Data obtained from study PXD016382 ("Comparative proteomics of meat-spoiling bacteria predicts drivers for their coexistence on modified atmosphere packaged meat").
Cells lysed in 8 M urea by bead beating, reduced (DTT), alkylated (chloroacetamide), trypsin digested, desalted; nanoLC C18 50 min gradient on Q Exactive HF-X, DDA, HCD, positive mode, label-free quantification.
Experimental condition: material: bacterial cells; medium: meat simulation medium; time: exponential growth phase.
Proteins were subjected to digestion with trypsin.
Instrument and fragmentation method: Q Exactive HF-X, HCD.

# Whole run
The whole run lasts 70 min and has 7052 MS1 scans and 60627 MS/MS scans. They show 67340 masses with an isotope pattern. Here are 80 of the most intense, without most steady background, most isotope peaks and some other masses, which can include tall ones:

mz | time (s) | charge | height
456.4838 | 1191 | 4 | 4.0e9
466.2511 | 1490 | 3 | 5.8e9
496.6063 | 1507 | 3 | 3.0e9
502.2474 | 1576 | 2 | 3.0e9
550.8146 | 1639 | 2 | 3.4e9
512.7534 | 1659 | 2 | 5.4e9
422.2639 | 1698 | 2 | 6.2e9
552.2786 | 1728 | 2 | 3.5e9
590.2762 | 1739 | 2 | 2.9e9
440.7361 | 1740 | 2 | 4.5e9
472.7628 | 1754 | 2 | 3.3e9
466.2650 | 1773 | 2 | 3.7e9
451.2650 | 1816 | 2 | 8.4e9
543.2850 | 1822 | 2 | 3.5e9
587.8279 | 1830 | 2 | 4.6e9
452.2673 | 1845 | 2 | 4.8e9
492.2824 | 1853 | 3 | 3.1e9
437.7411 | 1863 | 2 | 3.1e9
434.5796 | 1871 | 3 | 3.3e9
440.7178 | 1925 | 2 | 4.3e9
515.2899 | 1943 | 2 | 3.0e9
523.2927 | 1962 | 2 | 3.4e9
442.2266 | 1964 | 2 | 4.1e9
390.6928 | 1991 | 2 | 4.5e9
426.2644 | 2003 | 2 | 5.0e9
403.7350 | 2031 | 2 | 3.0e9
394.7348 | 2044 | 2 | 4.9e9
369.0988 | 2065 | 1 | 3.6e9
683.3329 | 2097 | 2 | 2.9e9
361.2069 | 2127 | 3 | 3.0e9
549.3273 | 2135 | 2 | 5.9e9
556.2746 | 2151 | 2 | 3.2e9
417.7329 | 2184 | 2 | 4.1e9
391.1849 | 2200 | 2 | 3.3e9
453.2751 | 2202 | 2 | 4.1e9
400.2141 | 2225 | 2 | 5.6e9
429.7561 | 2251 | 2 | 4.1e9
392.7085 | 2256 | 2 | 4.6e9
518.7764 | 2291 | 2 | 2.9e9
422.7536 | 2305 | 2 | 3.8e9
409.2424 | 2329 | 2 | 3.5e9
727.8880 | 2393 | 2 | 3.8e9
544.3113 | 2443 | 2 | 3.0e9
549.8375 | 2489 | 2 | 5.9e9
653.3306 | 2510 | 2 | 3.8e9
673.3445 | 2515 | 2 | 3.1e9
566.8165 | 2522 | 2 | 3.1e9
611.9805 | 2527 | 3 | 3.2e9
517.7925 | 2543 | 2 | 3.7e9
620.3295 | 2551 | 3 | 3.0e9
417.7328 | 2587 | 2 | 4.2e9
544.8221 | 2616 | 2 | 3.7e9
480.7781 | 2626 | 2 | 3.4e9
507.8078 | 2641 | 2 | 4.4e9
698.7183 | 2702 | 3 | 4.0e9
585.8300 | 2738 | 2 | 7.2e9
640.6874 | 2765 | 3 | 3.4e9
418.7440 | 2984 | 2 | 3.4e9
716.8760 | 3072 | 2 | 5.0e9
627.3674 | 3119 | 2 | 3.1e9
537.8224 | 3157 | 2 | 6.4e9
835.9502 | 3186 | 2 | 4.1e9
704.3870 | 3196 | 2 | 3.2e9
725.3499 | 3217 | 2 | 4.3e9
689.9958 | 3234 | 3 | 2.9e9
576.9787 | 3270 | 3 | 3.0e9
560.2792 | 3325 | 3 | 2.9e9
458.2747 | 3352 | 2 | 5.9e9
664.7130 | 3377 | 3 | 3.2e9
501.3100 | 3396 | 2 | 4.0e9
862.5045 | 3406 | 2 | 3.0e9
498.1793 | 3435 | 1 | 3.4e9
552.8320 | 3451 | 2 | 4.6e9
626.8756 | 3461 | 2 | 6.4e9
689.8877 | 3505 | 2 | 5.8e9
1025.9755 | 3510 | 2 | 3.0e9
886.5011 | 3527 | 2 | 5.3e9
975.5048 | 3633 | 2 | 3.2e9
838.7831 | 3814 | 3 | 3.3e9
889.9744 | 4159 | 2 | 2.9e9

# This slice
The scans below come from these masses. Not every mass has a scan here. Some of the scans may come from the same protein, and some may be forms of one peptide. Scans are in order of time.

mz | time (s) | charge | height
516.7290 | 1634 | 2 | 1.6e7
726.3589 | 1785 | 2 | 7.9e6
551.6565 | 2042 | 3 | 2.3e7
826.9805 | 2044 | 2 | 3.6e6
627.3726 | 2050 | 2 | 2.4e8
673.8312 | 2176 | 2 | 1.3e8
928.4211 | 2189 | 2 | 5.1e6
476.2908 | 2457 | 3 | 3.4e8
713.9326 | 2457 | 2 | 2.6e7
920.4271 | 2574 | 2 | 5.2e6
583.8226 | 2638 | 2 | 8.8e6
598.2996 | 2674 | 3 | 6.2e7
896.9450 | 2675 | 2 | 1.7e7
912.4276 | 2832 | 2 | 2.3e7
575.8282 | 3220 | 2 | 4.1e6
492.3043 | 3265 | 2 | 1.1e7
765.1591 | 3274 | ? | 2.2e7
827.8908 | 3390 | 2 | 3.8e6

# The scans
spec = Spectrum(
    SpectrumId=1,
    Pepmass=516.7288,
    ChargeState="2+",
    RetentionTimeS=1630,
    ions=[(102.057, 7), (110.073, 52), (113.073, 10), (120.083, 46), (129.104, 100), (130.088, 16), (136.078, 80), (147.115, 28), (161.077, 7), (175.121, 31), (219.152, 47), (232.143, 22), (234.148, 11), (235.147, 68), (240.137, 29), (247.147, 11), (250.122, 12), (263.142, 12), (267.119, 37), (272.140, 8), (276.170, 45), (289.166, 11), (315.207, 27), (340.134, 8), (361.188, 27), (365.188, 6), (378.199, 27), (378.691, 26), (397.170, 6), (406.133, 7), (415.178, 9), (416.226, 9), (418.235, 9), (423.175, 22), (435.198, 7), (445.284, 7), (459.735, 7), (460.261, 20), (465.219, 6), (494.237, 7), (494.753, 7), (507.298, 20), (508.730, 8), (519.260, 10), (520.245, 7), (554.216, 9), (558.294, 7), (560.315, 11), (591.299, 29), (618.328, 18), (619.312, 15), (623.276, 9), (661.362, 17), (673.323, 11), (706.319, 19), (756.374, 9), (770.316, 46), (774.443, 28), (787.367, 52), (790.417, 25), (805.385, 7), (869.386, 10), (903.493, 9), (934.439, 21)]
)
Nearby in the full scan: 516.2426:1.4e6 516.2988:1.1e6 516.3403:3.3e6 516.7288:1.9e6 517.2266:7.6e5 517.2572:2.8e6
Matches:
- YVM(+15.99)EEMSK - 0.99
From: Phosphoglucosamine mutase (glmM, A0AB35FY49)
Peak assignments: 102.06 immonium E, 129.10 y1-H2O, 130.09 y1-NH3, 136.08 immonium Y, 147.12 y1, 234.15 y2, 235.15 a2, 263.14 b2, 365.19 y3, 406.13 internal M(+15.99)EE, 435.20 y7++, 494.24 y4, 623.28 y5, 706.32 y6-CH4SO, 770.32 y6, 805.39 y7-CH4SO, 869.39 y7

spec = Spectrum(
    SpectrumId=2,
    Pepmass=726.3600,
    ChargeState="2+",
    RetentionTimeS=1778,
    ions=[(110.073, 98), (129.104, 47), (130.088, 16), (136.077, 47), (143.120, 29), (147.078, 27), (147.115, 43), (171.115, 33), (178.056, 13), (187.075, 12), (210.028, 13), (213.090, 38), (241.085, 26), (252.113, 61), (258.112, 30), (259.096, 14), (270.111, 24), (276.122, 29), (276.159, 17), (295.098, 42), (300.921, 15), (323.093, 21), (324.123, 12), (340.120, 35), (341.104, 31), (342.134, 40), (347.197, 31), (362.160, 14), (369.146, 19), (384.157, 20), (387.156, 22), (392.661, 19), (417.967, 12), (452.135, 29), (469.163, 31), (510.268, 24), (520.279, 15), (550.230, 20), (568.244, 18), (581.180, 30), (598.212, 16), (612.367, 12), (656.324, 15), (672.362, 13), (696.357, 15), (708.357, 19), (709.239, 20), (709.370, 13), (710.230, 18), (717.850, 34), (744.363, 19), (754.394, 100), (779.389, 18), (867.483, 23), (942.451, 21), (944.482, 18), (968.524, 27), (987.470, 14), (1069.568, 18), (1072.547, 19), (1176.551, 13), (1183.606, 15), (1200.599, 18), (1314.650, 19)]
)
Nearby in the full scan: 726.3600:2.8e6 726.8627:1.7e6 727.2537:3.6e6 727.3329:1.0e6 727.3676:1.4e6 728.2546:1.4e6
Matches:
- HNQQTVAYYAEK - 0.99
From: Carbon-nitrogen family hydrolase (KII88_03945, A0AB35FZA6)
Peak assignments: 110.07 immonium H, 129.10 y1-H2O, 130.09 y1-NH3, 136.08 immonium Y, 147.12 y1, 252.11 b2, 276.16 y2, 347.20 y3, 362.16 b3-H2O, 510.27 y4, 708.36 b6, 717.85 parent-NH3++, 744.36 y6, 779.39 b7, 942.45 b8, 944.48 y8, 1072.55 y9, 1176.55 b10, 1200.60 y10, 1314.65 y11

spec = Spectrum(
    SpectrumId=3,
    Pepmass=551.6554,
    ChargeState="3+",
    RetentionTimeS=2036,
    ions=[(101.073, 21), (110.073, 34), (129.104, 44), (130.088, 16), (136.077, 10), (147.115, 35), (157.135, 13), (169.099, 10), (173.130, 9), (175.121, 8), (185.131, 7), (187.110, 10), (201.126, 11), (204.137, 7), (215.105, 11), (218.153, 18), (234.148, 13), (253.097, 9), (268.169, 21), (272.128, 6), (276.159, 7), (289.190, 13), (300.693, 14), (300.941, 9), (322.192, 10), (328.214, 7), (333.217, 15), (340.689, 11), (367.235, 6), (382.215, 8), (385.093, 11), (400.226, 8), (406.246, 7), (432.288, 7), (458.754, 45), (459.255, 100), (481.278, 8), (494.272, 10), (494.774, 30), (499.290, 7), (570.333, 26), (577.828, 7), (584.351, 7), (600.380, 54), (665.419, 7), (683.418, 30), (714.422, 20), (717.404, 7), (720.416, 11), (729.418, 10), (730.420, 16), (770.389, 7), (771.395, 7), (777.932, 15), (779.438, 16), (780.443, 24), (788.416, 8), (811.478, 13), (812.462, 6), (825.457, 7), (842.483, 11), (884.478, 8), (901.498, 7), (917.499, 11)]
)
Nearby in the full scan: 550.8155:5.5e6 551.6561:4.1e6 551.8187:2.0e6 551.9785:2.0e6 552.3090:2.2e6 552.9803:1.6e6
Matches:
- VGDKVAIQQNPAVVSK - 0.99
From: Phosphoglucosamine mutase (glmM, A0AB35FY49)
Peak assignments: 101.07 immonium Q, 129.10 a2, 130.09 y1-NH3, 147.12 y1, 234.15 y2, 268.17 internal PAV, 272.13 b3, 300.69 y6++, 333.22 y3, 382.22 b4-H2O, 400.23 b4, 406.25 b8++, 432.29 y4, 481.28 b5-H2O, 499.29 b5, 570.33 b6, 600.38 y6, 683.42 b7, 714.42 y7, 811.48 b8, 825.46 y8-NH3, 842.48 y8

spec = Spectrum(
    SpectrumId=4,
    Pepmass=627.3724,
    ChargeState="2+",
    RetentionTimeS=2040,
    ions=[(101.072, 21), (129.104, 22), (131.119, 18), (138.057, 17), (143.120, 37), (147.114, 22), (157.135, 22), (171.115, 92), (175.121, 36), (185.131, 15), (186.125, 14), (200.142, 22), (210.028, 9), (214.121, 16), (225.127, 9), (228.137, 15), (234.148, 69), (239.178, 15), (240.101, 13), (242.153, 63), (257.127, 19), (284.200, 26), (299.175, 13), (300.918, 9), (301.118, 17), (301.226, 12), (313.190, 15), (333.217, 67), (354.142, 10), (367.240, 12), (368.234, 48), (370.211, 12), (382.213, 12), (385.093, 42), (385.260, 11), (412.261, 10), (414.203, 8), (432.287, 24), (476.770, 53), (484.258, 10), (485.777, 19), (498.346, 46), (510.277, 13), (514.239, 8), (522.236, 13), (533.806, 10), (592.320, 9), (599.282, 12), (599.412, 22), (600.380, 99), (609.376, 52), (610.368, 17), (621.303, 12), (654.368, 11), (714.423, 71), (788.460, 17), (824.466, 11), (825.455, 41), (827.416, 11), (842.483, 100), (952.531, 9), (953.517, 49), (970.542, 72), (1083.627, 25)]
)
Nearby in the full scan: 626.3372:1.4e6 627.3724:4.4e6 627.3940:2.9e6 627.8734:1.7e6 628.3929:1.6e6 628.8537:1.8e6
Relative to scan 3, this peptide measures about 399.21 Da lighter. The peaks in common include scan 3's y1, y2, y3, y4, y6, y7 and y8. Shifted by that mass: that scan's b6 to 171.12 (b2 here), b7 to 284.20 (b3 here), b8 to 412.26 (b4 here).
Matches:
- VAIQQNPAVVSK - 0.99
From: Phosphoglucosamine mutase (glmM, A0AB35FY49)
Peak assignments: 101.07 immonium Q, 129.10 y1-H2O, 143.12 a2, 147.11 y1, 157.14 internal AI-CO, 171.12 b2, 185.13 internal AI, 234.15 y2, 242.15 internal IQ, 257.13 internal QQ, 284.20 b3, 313.19 internal AIQ, 333.22 y3, 367.24 internal PAVV, 370.21 internal IQQ, 382.21 internal NPAV, 412.26 b4, 432.29 y4, 476.77 y9-H2O++, 484.26 internal IQQN, 485.78 y9++, 533.81 y10-NH3++, 600.38 y6, 654.37 b6, 714.42 y7, 824.47 y8-H2O, 825.46 y8-NH3, 842.48 y8, 952.53 y9-H2O, 953.52 y9-NH3, 970.54 y9, 1083.63 y10

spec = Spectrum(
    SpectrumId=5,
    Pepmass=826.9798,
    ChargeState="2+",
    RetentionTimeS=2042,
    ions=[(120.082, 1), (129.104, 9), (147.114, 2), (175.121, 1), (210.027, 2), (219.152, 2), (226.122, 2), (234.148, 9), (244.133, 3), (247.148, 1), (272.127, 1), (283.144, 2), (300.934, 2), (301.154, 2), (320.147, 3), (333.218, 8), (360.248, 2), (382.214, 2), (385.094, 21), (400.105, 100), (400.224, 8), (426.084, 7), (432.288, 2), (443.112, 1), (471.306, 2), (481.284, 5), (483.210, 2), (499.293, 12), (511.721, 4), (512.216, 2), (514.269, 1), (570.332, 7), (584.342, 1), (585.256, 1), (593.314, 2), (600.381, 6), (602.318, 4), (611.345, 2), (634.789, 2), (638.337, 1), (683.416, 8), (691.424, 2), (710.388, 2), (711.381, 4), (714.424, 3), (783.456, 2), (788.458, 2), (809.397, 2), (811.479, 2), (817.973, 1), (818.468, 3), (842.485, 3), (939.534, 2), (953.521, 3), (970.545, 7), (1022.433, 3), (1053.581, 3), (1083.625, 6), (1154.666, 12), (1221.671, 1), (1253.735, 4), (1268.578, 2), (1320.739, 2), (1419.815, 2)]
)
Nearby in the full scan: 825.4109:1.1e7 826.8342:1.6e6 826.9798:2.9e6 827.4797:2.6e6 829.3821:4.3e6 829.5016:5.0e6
The same neutral mass as scan 3, in a different charge state and at about the same time. Shared peaks include that scan's b8, y1, y2, y3, y4, y6, y7 and y8.
Matches:
- VGDKVAIQQNPAVVSK - 0.99
From: Phosphoglucosamine mutase (glmM, A0AB35FY49)
Peak assignments: 129.10 a2, 147.11 y1, 234.15 y2, 244.13 a3, 272.13 b3, 283.14 internal NPA, 301.15 internal GDK, 333.22 y3, 382.21 b4-H2O, 400.22 b4, 432.29 y4, 481.28 b5-H2O, 499.29 b5, 570.33 b6, 600.38 y6, 611.35 b12++, 683.42 b7, 691.42 y13++, 714.42 y7, 811.48 b8, 817.97 parent-H2O++, 818.47 parent-NH3++, 842.49 y8, 939.53 b9, 953.52 y9-NH3, 970.55 y9, 1053.58 b10, 1083.63 y10, 1154.67 y11, 1221.67 b12, 1253.74 y12, 1320.74 b13, 1419.82 b14

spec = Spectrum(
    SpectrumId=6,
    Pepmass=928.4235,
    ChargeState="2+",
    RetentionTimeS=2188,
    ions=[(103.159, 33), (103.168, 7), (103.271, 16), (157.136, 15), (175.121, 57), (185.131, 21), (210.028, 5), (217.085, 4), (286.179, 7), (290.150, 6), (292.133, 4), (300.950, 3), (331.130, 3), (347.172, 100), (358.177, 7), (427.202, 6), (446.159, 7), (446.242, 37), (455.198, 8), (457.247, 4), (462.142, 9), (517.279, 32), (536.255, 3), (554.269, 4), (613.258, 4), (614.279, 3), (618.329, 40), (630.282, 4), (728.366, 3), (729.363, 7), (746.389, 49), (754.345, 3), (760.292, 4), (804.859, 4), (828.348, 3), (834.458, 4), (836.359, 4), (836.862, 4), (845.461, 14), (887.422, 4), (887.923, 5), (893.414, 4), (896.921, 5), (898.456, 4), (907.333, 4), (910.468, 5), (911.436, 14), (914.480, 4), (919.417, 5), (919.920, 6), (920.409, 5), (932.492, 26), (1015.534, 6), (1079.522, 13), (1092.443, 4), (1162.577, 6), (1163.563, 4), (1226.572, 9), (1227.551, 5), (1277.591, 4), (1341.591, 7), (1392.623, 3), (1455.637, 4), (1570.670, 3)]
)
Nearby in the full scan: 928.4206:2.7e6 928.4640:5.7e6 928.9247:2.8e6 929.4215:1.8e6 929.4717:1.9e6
Matches:
- ALTDNDM(+15.99)M(+15.99)SVQTAVGDR - 0.99
From: Phosphoglucosamine mutase (glmM, A0AB35FY49)
Peak assignments: 157.14 a2, 175.12 y1, 185.13 b2, 217.09 internal TD, 286.18 b3, 290.15 y2, 331.13 internal TDN, 347.17 y3, 446.16 internal TDND, 446.24 y4, 517.28 y5, 613.26 b6-NH3, 618.33 y6, 630.28 b6, 729.36 y7-NH3, 746.39 y7, 760.29 b7-NH3, 836.36 y15++, 836.86 y15++ iso1, 845.46 y8, 907.33 b8-NH3, 914.48 y9-H2O, 919.42 parent-H2O++, 919.92 parent-H2O++ iso1, 932.49 y9, 1015.53 y10-CH4SO, 1079.52 y10, 1092.44 b10-H2O, 1226.57 y11, 1277.59 y12-CH4SO, 1341.59 y12, 1455.64 y13, 1570.67 y14

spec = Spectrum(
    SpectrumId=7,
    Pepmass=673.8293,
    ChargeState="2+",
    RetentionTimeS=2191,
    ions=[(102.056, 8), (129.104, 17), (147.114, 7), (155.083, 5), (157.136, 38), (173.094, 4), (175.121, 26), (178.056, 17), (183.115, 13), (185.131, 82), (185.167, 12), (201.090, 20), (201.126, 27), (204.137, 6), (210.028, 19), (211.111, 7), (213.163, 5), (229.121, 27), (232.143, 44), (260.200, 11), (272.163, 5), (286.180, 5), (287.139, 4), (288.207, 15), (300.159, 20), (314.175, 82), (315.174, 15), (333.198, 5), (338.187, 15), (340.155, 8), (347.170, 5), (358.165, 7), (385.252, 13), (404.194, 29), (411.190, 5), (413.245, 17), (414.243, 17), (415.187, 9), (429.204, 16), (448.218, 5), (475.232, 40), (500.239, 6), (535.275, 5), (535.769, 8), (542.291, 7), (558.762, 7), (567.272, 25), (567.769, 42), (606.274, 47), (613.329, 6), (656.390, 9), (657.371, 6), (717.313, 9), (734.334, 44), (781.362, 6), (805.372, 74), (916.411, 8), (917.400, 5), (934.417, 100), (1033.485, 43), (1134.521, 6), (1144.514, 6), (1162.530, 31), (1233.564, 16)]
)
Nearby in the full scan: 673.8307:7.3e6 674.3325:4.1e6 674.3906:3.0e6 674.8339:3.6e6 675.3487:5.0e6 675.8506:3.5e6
Matches:
- IAEVEAQMAGDGR - 0.99
From: Phosphoglucosamine mutase (glmM, A0AB35FY49)
Peak assignments: 102.06 immonium E, 157.14 a2, 173.09 internal AE-CO, 175.12 y1, 185.13 b2, 201.09 internal AE, 201.13 internal EV-CO, 211.11 internal EV-H2O, 229.12 internal EV, 232.14 y2, 286.18 a3, 300.16 internal AEV, 314.18 b3, 340.16 internal EVE-H2O, 347.17 y3, 358.17 internal EVE, 385.25 a4, 404.19 y4, 413.25 b4, 429.20 internal AEVE, 475.23 y5, 542.29 b5, 606.27 y6, 613.33 b6, 717.31 y7-NH3, 734.33 y7, 805.37 y8, 916.41 y9-H2O, 934.42 y9, 1033.49 y10, 1144.51 y11-H2O, 1162.53 y11, 1233.56 y12

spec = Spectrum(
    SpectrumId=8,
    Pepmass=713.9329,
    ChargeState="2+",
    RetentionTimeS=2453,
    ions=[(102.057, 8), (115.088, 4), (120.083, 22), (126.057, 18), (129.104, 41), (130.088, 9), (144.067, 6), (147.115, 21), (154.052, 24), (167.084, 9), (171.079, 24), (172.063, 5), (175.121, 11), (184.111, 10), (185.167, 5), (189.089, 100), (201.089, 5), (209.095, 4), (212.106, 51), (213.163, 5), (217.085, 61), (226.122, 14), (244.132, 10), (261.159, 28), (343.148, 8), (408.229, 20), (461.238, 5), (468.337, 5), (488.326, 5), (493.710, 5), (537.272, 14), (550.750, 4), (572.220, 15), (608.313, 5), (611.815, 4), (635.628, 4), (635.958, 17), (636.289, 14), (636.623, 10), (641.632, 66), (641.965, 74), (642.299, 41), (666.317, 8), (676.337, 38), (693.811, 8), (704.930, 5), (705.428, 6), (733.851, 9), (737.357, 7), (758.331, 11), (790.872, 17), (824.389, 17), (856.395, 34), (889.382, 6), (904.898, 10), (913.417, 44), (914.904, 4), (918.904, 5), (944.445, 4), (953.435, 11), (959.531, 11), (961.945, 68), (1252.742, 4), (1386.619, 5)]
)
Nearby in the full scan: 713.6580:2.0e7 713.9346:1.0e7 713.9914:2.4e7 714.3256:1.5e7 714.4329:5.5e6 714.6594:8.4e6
Matches:
- VLVRPSGTESLIR - 0.90
From: Phosphoglucosamine mutase (glmM, A0AB35FY49)
Peak assignments: 102.06 immonium E, 175.12 y1, 185.17 a2, 213.16 b2, 468.34 b4, 488.33 y4, 704.93 parent-H2O++, 705.43 parent-H2O++ iso1, 959.53 y9, 1252.74 b12
Likely interfering peptide: SEPNMNDERELSAEEFNK, charge 3, m/z 713.66; its peaks: 147.12 y1, 217.09 b2, 261.16 y2, 408.23 y3, 537.27 y4, 666.32 y5, 737.36 y6, 824.39 y7

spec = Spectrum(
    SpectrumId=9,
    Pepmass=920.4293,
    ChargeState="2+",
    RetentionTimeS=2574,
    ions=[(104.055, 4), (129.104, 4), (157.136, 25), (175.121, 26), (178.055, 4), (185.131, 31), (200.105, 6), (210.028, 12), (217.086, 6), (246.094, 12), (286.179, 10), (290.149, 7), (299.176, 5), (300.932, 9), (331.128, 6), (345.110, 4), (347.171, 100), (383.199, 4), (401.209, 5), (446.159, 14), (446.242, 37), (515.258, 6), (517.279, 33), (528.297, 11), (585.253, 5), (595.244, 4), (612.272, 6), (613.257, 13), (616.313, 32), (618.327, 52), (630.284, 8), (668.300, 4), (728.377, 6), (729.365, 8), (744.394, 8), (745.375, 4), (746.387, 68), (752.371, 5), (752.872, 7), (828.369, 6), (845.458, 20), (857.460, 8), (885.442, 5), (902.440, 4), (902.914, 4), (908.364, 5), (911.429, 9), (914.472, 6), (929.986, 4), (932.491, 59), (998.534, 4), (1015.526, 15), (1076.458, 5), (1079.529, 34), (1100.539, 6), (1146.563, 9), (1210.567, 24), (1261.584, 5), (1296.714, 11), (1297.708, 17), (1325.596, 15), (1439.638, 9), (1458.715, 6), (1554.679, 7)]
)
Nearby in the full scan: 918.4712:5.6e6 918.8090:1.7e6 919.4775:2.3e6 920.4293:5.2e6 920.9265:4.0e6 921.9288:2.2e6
Against scan 6, this peptide measures about 15.99 Da lighter. The peaks in common include scan 6's y3, y4, y5, y6, y7, y8, y9 and y10. Moved by the same mass, divided by the ion's charge: that scan's y11 to 1210.57, y12 to 1325.60, y13 to 1439.64, y14 to 1554.68, y15++ to 828.37.
Matches:
- ALTDNDMM(+15.99)SVQTAVGDR - 0.99
From: Phosphoglucosamine mutase (glmM, A0AB35FY49)
Peak assignments: 104.06 immonium M, 157.14 a2, 175.12 y1, 185.13 b2, 217.09 internal TD, 286.18 b3, 290.15 y2, 331.13 internal TDN, 345.11 internal DND, 347.17 y3, 383.20 b4-H2O, 401.21 b4, 446.16 internal TDND, 446.24 y4, 515.26 b5, 517.28 y5, 612.27 b6-H2O, 613.26 b6-NH3, 618.33 y6, 630.28 b6, 728.38 y7-H2O, 729.37 y7-NH3, 746.39 y7, 828.37 y15++, 845.46 y8, 908.36 b8, 911.43 parent-H2O++, 914.47 y9-H2O, 932.49 y9, 1015.53 y10-CH4SO, 1076.46 b10-H2O, 1079.53 y10, 1146.56 y11-CH4SO, 1210.57 y11, 1325.60 y12, 1439.64 y13, 1554.68 y14

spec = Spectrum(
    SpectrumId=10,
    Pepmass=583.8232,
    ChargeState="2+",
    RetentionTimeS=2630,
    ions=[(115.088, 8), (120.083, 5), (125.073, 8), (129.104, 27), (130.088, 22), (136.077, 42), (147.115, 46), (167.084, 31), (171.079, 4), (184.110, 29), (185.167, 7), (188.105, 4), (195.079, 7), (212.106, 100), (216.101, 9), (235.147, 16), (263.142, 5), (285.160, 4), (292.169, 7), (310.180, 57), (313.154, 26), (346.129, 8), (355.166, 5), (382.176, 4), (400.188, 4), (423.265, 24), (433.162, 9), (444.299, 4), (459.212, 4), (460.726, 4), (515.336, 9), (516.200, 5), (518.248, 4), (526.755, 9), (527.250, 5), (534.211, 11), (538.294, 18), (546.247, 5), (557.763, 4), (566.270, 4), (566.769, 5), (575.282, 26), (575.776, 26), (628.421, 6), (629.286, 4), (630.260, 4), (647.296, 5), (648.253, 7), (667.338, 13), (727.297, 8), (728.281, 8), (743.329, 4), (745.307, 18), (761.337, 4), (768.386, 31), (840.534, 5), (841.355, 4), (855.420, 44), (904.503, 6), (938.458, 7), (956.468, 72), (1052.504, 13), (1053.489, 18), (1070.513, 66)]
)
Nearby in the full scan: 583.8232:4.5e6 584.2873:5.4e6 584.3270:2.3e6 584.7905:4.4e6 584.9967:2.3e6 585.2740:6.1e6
Matches:
- YVEM(+15.99)IAAVVR - 0.90
From: Phosphoglucosamine mutase (glmM, A0AB35FY49)
Peak assignments: 136.08 immonium Y, 235.15 a2, 263.14 b2, 444.30 y4, 515.34 y5, 628.42 y6, 904.50 y8

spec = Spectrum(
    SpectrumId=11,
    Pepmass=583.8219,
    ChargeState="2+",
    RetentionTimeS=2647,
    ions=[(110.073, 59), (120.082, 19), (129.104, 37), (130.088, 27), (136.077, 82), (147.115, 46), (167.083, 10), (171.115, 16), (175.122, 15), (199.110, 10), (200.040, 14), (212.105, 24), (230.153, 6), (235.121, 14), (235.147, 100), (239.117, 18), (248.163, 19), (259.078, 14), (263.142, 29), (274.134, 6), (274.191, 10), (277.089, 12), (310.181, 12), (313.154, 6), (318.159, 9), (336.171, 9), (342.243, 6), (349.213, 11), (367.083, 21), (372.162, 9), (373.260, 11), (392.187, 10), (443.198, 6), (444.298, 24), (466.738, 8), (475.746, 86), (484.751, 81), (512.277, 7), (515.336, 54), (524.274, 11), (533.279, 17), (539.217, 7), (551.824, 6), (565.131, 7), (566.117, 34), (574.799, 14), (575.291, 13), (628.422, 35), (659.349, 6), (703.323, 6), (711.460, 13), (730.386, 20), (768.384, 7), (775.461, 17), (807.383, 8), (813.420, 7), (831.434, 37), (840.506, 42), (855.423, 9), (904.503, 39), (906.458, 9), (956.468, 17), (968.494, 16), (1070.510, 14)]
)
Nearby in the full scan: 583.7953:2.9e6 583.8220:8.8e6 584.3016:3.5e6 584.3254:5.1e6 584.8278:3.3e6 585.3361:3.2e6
Same precursor as scan 10 and at about the same time. Shared peaks include that scan's b2, y4, y5, y6 and y8.
Matches:
- YVEM(+15.99)IAAVVR - 0.99
From: Phosphoglucosamine mutase (glmM, A0AB35FY49)
Peak assignments: 136.08 immonium Y, 175.12 y1, 235.15 a2, 263.14 b2, 274.19 y2, 373.26 y3, 392.19 b3, 444.30 y4, 515.34 y5, 551.82 parent-CH4SO++, 628.42 y6, 659.35 b6-CH4SO, 711.46 y7-CH4SO, 730.39 b7-CH4SO, 775.46 y7, 840.51 y8-CH4SO, 904.50 y8

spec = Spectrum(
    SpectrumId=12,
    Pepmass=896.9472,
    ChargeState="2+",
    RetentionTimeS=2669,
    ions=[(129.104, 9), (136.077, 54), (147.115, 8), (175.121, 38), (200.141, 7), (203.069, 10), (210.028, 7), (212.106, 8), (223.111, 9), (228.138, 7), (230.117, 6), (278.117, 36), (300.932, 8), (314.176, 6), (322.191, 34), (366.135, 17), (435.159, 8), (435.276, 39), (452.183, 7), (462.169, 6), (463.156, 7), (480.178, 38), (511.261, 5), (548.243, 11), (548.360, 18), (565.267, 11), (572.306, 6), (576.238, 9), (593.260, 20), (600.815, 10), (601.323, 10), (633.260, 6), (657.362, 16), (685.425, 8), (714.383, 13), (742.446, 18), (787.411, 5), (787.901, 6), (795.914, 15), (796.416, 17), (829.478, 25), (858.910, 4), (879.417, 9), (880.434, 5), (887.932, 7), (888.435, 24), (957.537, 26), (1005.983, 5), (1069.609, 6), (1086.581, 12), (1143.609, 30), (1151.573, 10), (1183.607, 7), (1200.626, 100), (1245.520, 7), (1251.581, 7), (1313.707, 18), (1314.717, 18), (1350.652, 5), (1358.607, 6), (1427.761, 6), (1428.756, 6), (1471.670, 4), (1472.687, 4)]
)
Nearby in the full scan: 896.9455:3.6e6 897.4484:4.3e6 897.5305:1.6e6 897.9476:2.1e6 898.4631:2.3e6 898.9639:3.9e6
Matches:
- SDYNLGGEQSGHIIFR - 0.99
From: Phosphoglucosamine mutase (glmM, A0AB35FY49)
Peak assignments: 136.08 immonium Y, 175.12 y1, 200.14 internal NL-CO, 203.07 b2, 228.14 internal NL, 278.12 internal YN, 322.19 y2, 366.14 b3, 435.28 y3, 452.18 a4, 462.17 b4-H2O, 463.16 b4-NH3, 480.18 b4, 548.36 y4, 565.27 a5, 572.31 y10++, 576.24 b5-NH3, 593.26 b5, 600.82 y11++, 633.26 b6-NH3, 657.36 y12++, 685.43 y5, 714.38 y13++, 742.45 y6, 787.41 y14-NH3++, 795.91 y14++, 796.42 y14++ iso1, 829.48 y7, 887.93 parent-H2O++, 888.44 parent-NH3++, 957.54 y8, 1086.58 y9, 1143.61 y10, 1183.61 y11-NH3, 1200.63 y11, 1245.52 b12, 1313.71 y12, 1314.72 y12 iso1, 1358.61 b13, 1427.76 y13, 1428.76 y13 iso1

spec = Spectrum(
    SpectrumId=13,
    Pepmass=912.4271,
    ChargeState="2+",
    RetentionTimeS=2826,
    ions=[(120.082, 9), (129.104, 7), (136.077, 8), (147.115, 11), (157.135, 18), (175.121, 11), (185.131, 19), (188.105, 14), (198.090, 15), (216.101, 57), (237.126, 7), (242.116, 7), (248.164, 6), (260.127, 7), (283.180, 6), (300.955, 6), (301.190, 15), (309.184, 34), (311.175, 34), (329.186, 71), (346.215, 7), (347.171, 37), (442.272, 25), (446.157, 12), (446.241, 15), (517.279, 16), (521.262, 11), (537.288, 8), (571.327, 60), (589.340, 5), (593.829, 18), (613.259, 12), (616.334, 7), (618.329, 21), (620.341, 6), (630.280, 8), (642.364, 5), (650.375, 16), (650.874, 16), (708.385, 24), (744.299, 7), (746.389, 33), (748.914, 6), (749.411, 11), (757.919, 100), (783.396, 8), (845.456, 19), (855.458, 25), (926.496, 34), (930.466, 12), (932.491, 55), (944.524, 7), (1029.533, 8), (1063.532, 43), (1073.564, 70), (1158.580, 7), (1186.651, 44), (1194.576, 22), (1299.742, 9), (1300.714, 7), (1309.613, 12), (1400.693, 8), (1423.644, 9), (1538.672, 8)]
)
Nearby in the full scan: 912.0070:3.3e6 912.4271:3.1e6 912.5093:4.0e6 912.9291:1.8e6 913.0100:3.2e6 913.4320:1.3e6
Compared with scan 9, the neutral mass is about 16.00 Da lighter. The peaks in common include scan 9's y1, y3, y4, y5, y6, y7, y8 and y9. Moved by the same mass: that scan's y10 to 1063.53, y11 to 1194.58, y12 to 1309.61, y13 to 1423.64, y14 to 1538.67.
Matches:
- ALTDNDMMSVQTAVGDR - 0.99
From: Phosphoglucosamine mutase (glmM, A0AB35FY49)
Peak assignments: 157.14 a2, 175.12 y1, 185.13 b2, 311.18 internal VQT-H2O, 329.19 internal VQT, 347.17 y3, 446.16 internal TDND, 446.24 y4, 517.28 y5, 613.26 b6-NH3, 618.33 y6, 630.28 b6, 744.30 b7-NH3, 746.39 y7, 845.46 y8, 932.49 y9, 1063.53 y10, 1194.58 y11, 1309.61 y12, 1423.64 y13, 1538.67 y14

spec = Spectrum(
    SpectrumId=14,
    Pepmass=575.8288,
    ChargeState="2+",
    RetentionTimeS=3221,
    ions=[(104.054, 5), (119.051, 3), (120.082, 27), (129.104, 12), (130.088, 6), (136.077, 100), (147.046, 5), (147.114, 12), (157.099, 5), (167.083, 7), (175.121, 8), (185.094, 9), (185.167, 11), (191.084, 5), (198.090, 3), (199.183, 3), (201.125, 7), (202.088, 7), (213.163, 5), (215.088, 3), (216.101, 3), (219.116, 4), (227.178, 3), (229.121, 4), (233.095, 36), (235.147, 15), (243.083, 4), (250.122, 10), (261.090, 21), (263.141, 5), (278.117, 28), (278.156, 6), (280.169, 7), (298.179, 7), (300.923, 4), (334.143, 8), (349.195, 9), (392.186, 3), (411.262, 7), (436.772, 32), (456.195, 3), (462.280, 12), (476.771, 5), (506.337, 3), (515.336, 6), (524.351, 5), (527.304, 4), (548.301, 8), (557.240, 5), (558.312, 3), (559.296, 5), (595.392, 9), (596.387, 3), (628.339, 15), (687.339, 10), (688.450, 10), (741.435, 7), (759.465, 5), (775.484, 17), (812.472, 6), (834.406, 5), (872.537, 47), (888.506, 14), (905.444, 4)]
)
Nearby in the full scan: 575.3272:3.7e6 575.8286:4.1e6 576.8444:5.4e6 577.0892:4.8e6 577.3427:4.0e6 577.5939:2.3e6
Matches:
- YNPSILLAMK with an M+1 precursor - 0.90
From: Helix-turn-helix transcriptional regulator (KII88_05995, A0AB35FZP3)
Peak assignments: 104.05 immonium M, 129.10 y1-H2O, 130.09 y1-NH3, 136.08 immonium Y, 147.11 y1, 157.10 internal PS-CO, 167.08 internal PS-H2O, 185.09 internal PS, 199.18 internal IL-CO, 201.13 internal SI, 227.18 internal IL, 250.12 a2, 261.09 b2-NH3, 278.12 b2, 278.16 y2, 280.17 internal PSI-H2O, 298.18 internal PSI, 349.20 y3, 411.26 internal PSIL, 436.77 y8++, 462.28 y4, 524.35 internal PSILL, 595.39 internal PSILLA, 688.45 y6, 775.48 y7, 872.54 y8

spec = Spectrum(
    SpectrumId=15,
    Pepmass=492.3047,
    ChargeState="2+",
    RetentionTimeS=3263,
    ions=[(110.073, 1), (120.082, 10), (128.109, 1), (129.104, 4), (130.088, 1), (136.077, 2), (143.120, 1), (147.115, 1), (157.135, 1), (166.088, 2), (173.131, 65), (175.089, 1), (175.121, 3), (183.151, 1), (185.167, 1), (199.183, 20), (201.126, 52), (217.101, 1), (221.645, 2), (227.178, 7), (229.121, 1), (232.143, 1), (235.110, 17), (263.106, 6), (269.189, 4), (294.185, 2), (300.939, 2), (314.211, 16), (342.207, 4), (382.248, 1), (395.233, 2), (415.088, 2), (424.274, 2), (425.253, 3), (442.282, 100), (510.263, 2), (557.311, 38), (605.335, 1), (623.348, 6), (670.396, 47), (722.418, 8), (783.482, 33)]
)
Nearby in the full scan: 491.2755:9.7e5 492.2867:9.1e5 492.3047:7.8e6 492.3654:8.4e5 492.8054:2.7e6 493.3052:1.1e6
Matches:
- SLIIDPLGR - 0.99
From: Carbon-nitrogen family hydrolase (KII88_03945, A0AB35FZA6)
Peak assignments: 173.13 a2, 175.12 y1, 199.18 internal LI-CO, 201.13 b2, 221.65 y4++, 227.18 internal LI, 229.12 internal ID, 232.14 y2, 314.21 b3, 342.21 internal IID, 424.27 y4-H2O, 425.25 y4-NH3, 442.28 y4, 557.31 y5, 670.40 y6, 783.48 y7
Likely interfering peptide: DFVLDTFK, charge 2, m/z 492.76; its peaks: 147.12 y1, 263.11 b2, 294.19 y2, 395.23 y3, 510.26 y4, 623.35 y5, 722.42 y6

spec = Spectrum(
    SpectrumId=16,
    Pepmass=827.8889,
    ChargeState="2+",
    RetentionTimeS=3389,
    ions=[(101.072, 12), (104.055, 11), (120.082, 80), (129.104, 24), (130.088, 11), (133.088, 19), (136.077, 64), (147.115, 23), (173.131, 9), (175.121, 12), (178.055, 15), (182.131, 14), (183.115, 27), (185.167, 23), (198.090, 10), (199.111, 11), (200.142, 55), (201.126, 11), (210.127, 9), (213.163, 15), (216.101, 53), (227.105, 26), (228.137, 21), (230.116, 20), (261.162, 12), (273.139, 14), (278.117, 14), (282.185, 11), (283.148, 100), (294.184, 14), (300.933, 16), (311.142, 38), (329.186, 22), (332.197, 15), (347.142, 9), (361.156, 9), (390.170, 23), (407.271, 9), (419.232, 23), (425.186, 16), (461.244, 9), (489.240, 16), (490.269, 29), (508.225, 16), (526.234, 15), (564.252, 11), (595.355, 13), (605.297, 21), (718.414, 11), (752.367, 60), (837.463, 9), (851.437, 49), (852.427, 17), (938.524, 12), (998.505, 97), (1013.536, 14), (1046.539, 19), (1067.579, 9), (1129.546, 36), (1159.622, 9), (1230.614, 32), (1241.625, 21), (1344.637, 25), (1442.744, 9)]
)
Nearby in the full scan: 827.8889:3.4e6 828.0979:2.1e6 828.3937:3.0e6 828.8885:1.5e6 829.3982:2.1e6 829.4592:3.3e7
Matches:
- FYNTMFVFDASGQK - 0.90
From: Carbon-nitrogen family hydrolase (KII88_03945, A0AB35FZA6)
Peak assignments: 101.07 immonium Q, 104.06 immonium M, 120.08 immonium F, 129.10 y1-H2O, 130.09 y1-NH3, 136.08 immonium Y, 147.12 y1, 198.09 internal NT-H2O, 216.10 internal NT, 278.12 internal YN, 283.15 a2, 311.14 b2, 332.20 y3, 347.14 internal NTM, 419.23 y4, 425.19 b3, 490.27 y5, 508.23 b4-H2O, 526.23 b4, 605.30 y6, 752.37 y7, 851.44 y8, 998.51 y9, 1129.55 y10, 1344.64 y12

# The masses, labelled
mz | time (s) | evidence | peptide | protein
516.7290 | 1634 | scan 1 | YVM(+15.99)EEMSK | glmM
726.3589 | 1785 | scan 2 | HNQQTVAYYAEK | Carbon-nitrogen family hydrolase (A0AB35FZA6)
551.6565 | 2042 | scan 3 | VGDKVAIQQNPAVVSK | glmM
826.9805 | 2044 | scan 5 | VGDKVAIQQNPAVVSK | glmM
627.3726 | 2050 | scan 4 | VAIQQNPAVVSK | glmM
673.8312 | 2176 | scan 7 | IAEVEAQMAGDGR | glmM
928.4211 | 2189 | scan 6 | ALTDNDM(+15.99)M(+15.99)SVQTAVGDR | glmM
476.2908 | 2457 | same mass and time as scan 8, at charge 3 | VLVRPSGTESLIR | glmM
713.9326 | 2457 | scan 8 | VLVRPSGTESLIR | glmM
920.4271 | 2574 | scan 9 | ALTDNDMM(+15.99)SVQTAVGDR | glmM
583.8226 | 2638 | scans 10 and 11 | YVEM(+15.99)IAAVVR | glmM
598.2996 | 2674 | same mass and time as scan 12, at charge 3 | SDYNLGGEQSGHIIFR | glmM
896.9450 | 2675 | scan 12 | SDYNLGGEQSGHIIFR | glmM
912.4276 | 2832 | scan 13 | ALTDNDMMSVQTAVGDR | glmM
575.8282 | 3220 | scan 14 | YNPSILLAMK with an M+1 precursor | Helix-turn-helix transcriptional regulator (A0AB35FZP3)
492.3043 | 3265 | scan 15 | SLIIDPLGR | Carbon-nitrogen family hydrolase (A0AB35FZA6)
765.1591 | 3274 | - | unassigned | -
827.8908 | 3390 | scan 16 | FYNTMFVFDASGQK | Carbon-nitrogen family hydrolase (A0AB35FZA6)

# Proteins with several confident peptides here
- Scans 1, 3, 4, 5, 6, 7, 8, 9, 10, 11, 12 and 13: 8 peptides of Phosphoglucosamine mutase (glmM, A0AB35FY49). These scans cover residues 300-340, 385-426 and 440-449 of its 454 residues.
- Scans 2, 15 and 16: 3 peptides of Carbon-nitrogen family hydrolase (KII88_03945, A0AB35FZA6). These scans cover residues 19-30, 93-106 and 214-222 of its 263 residues.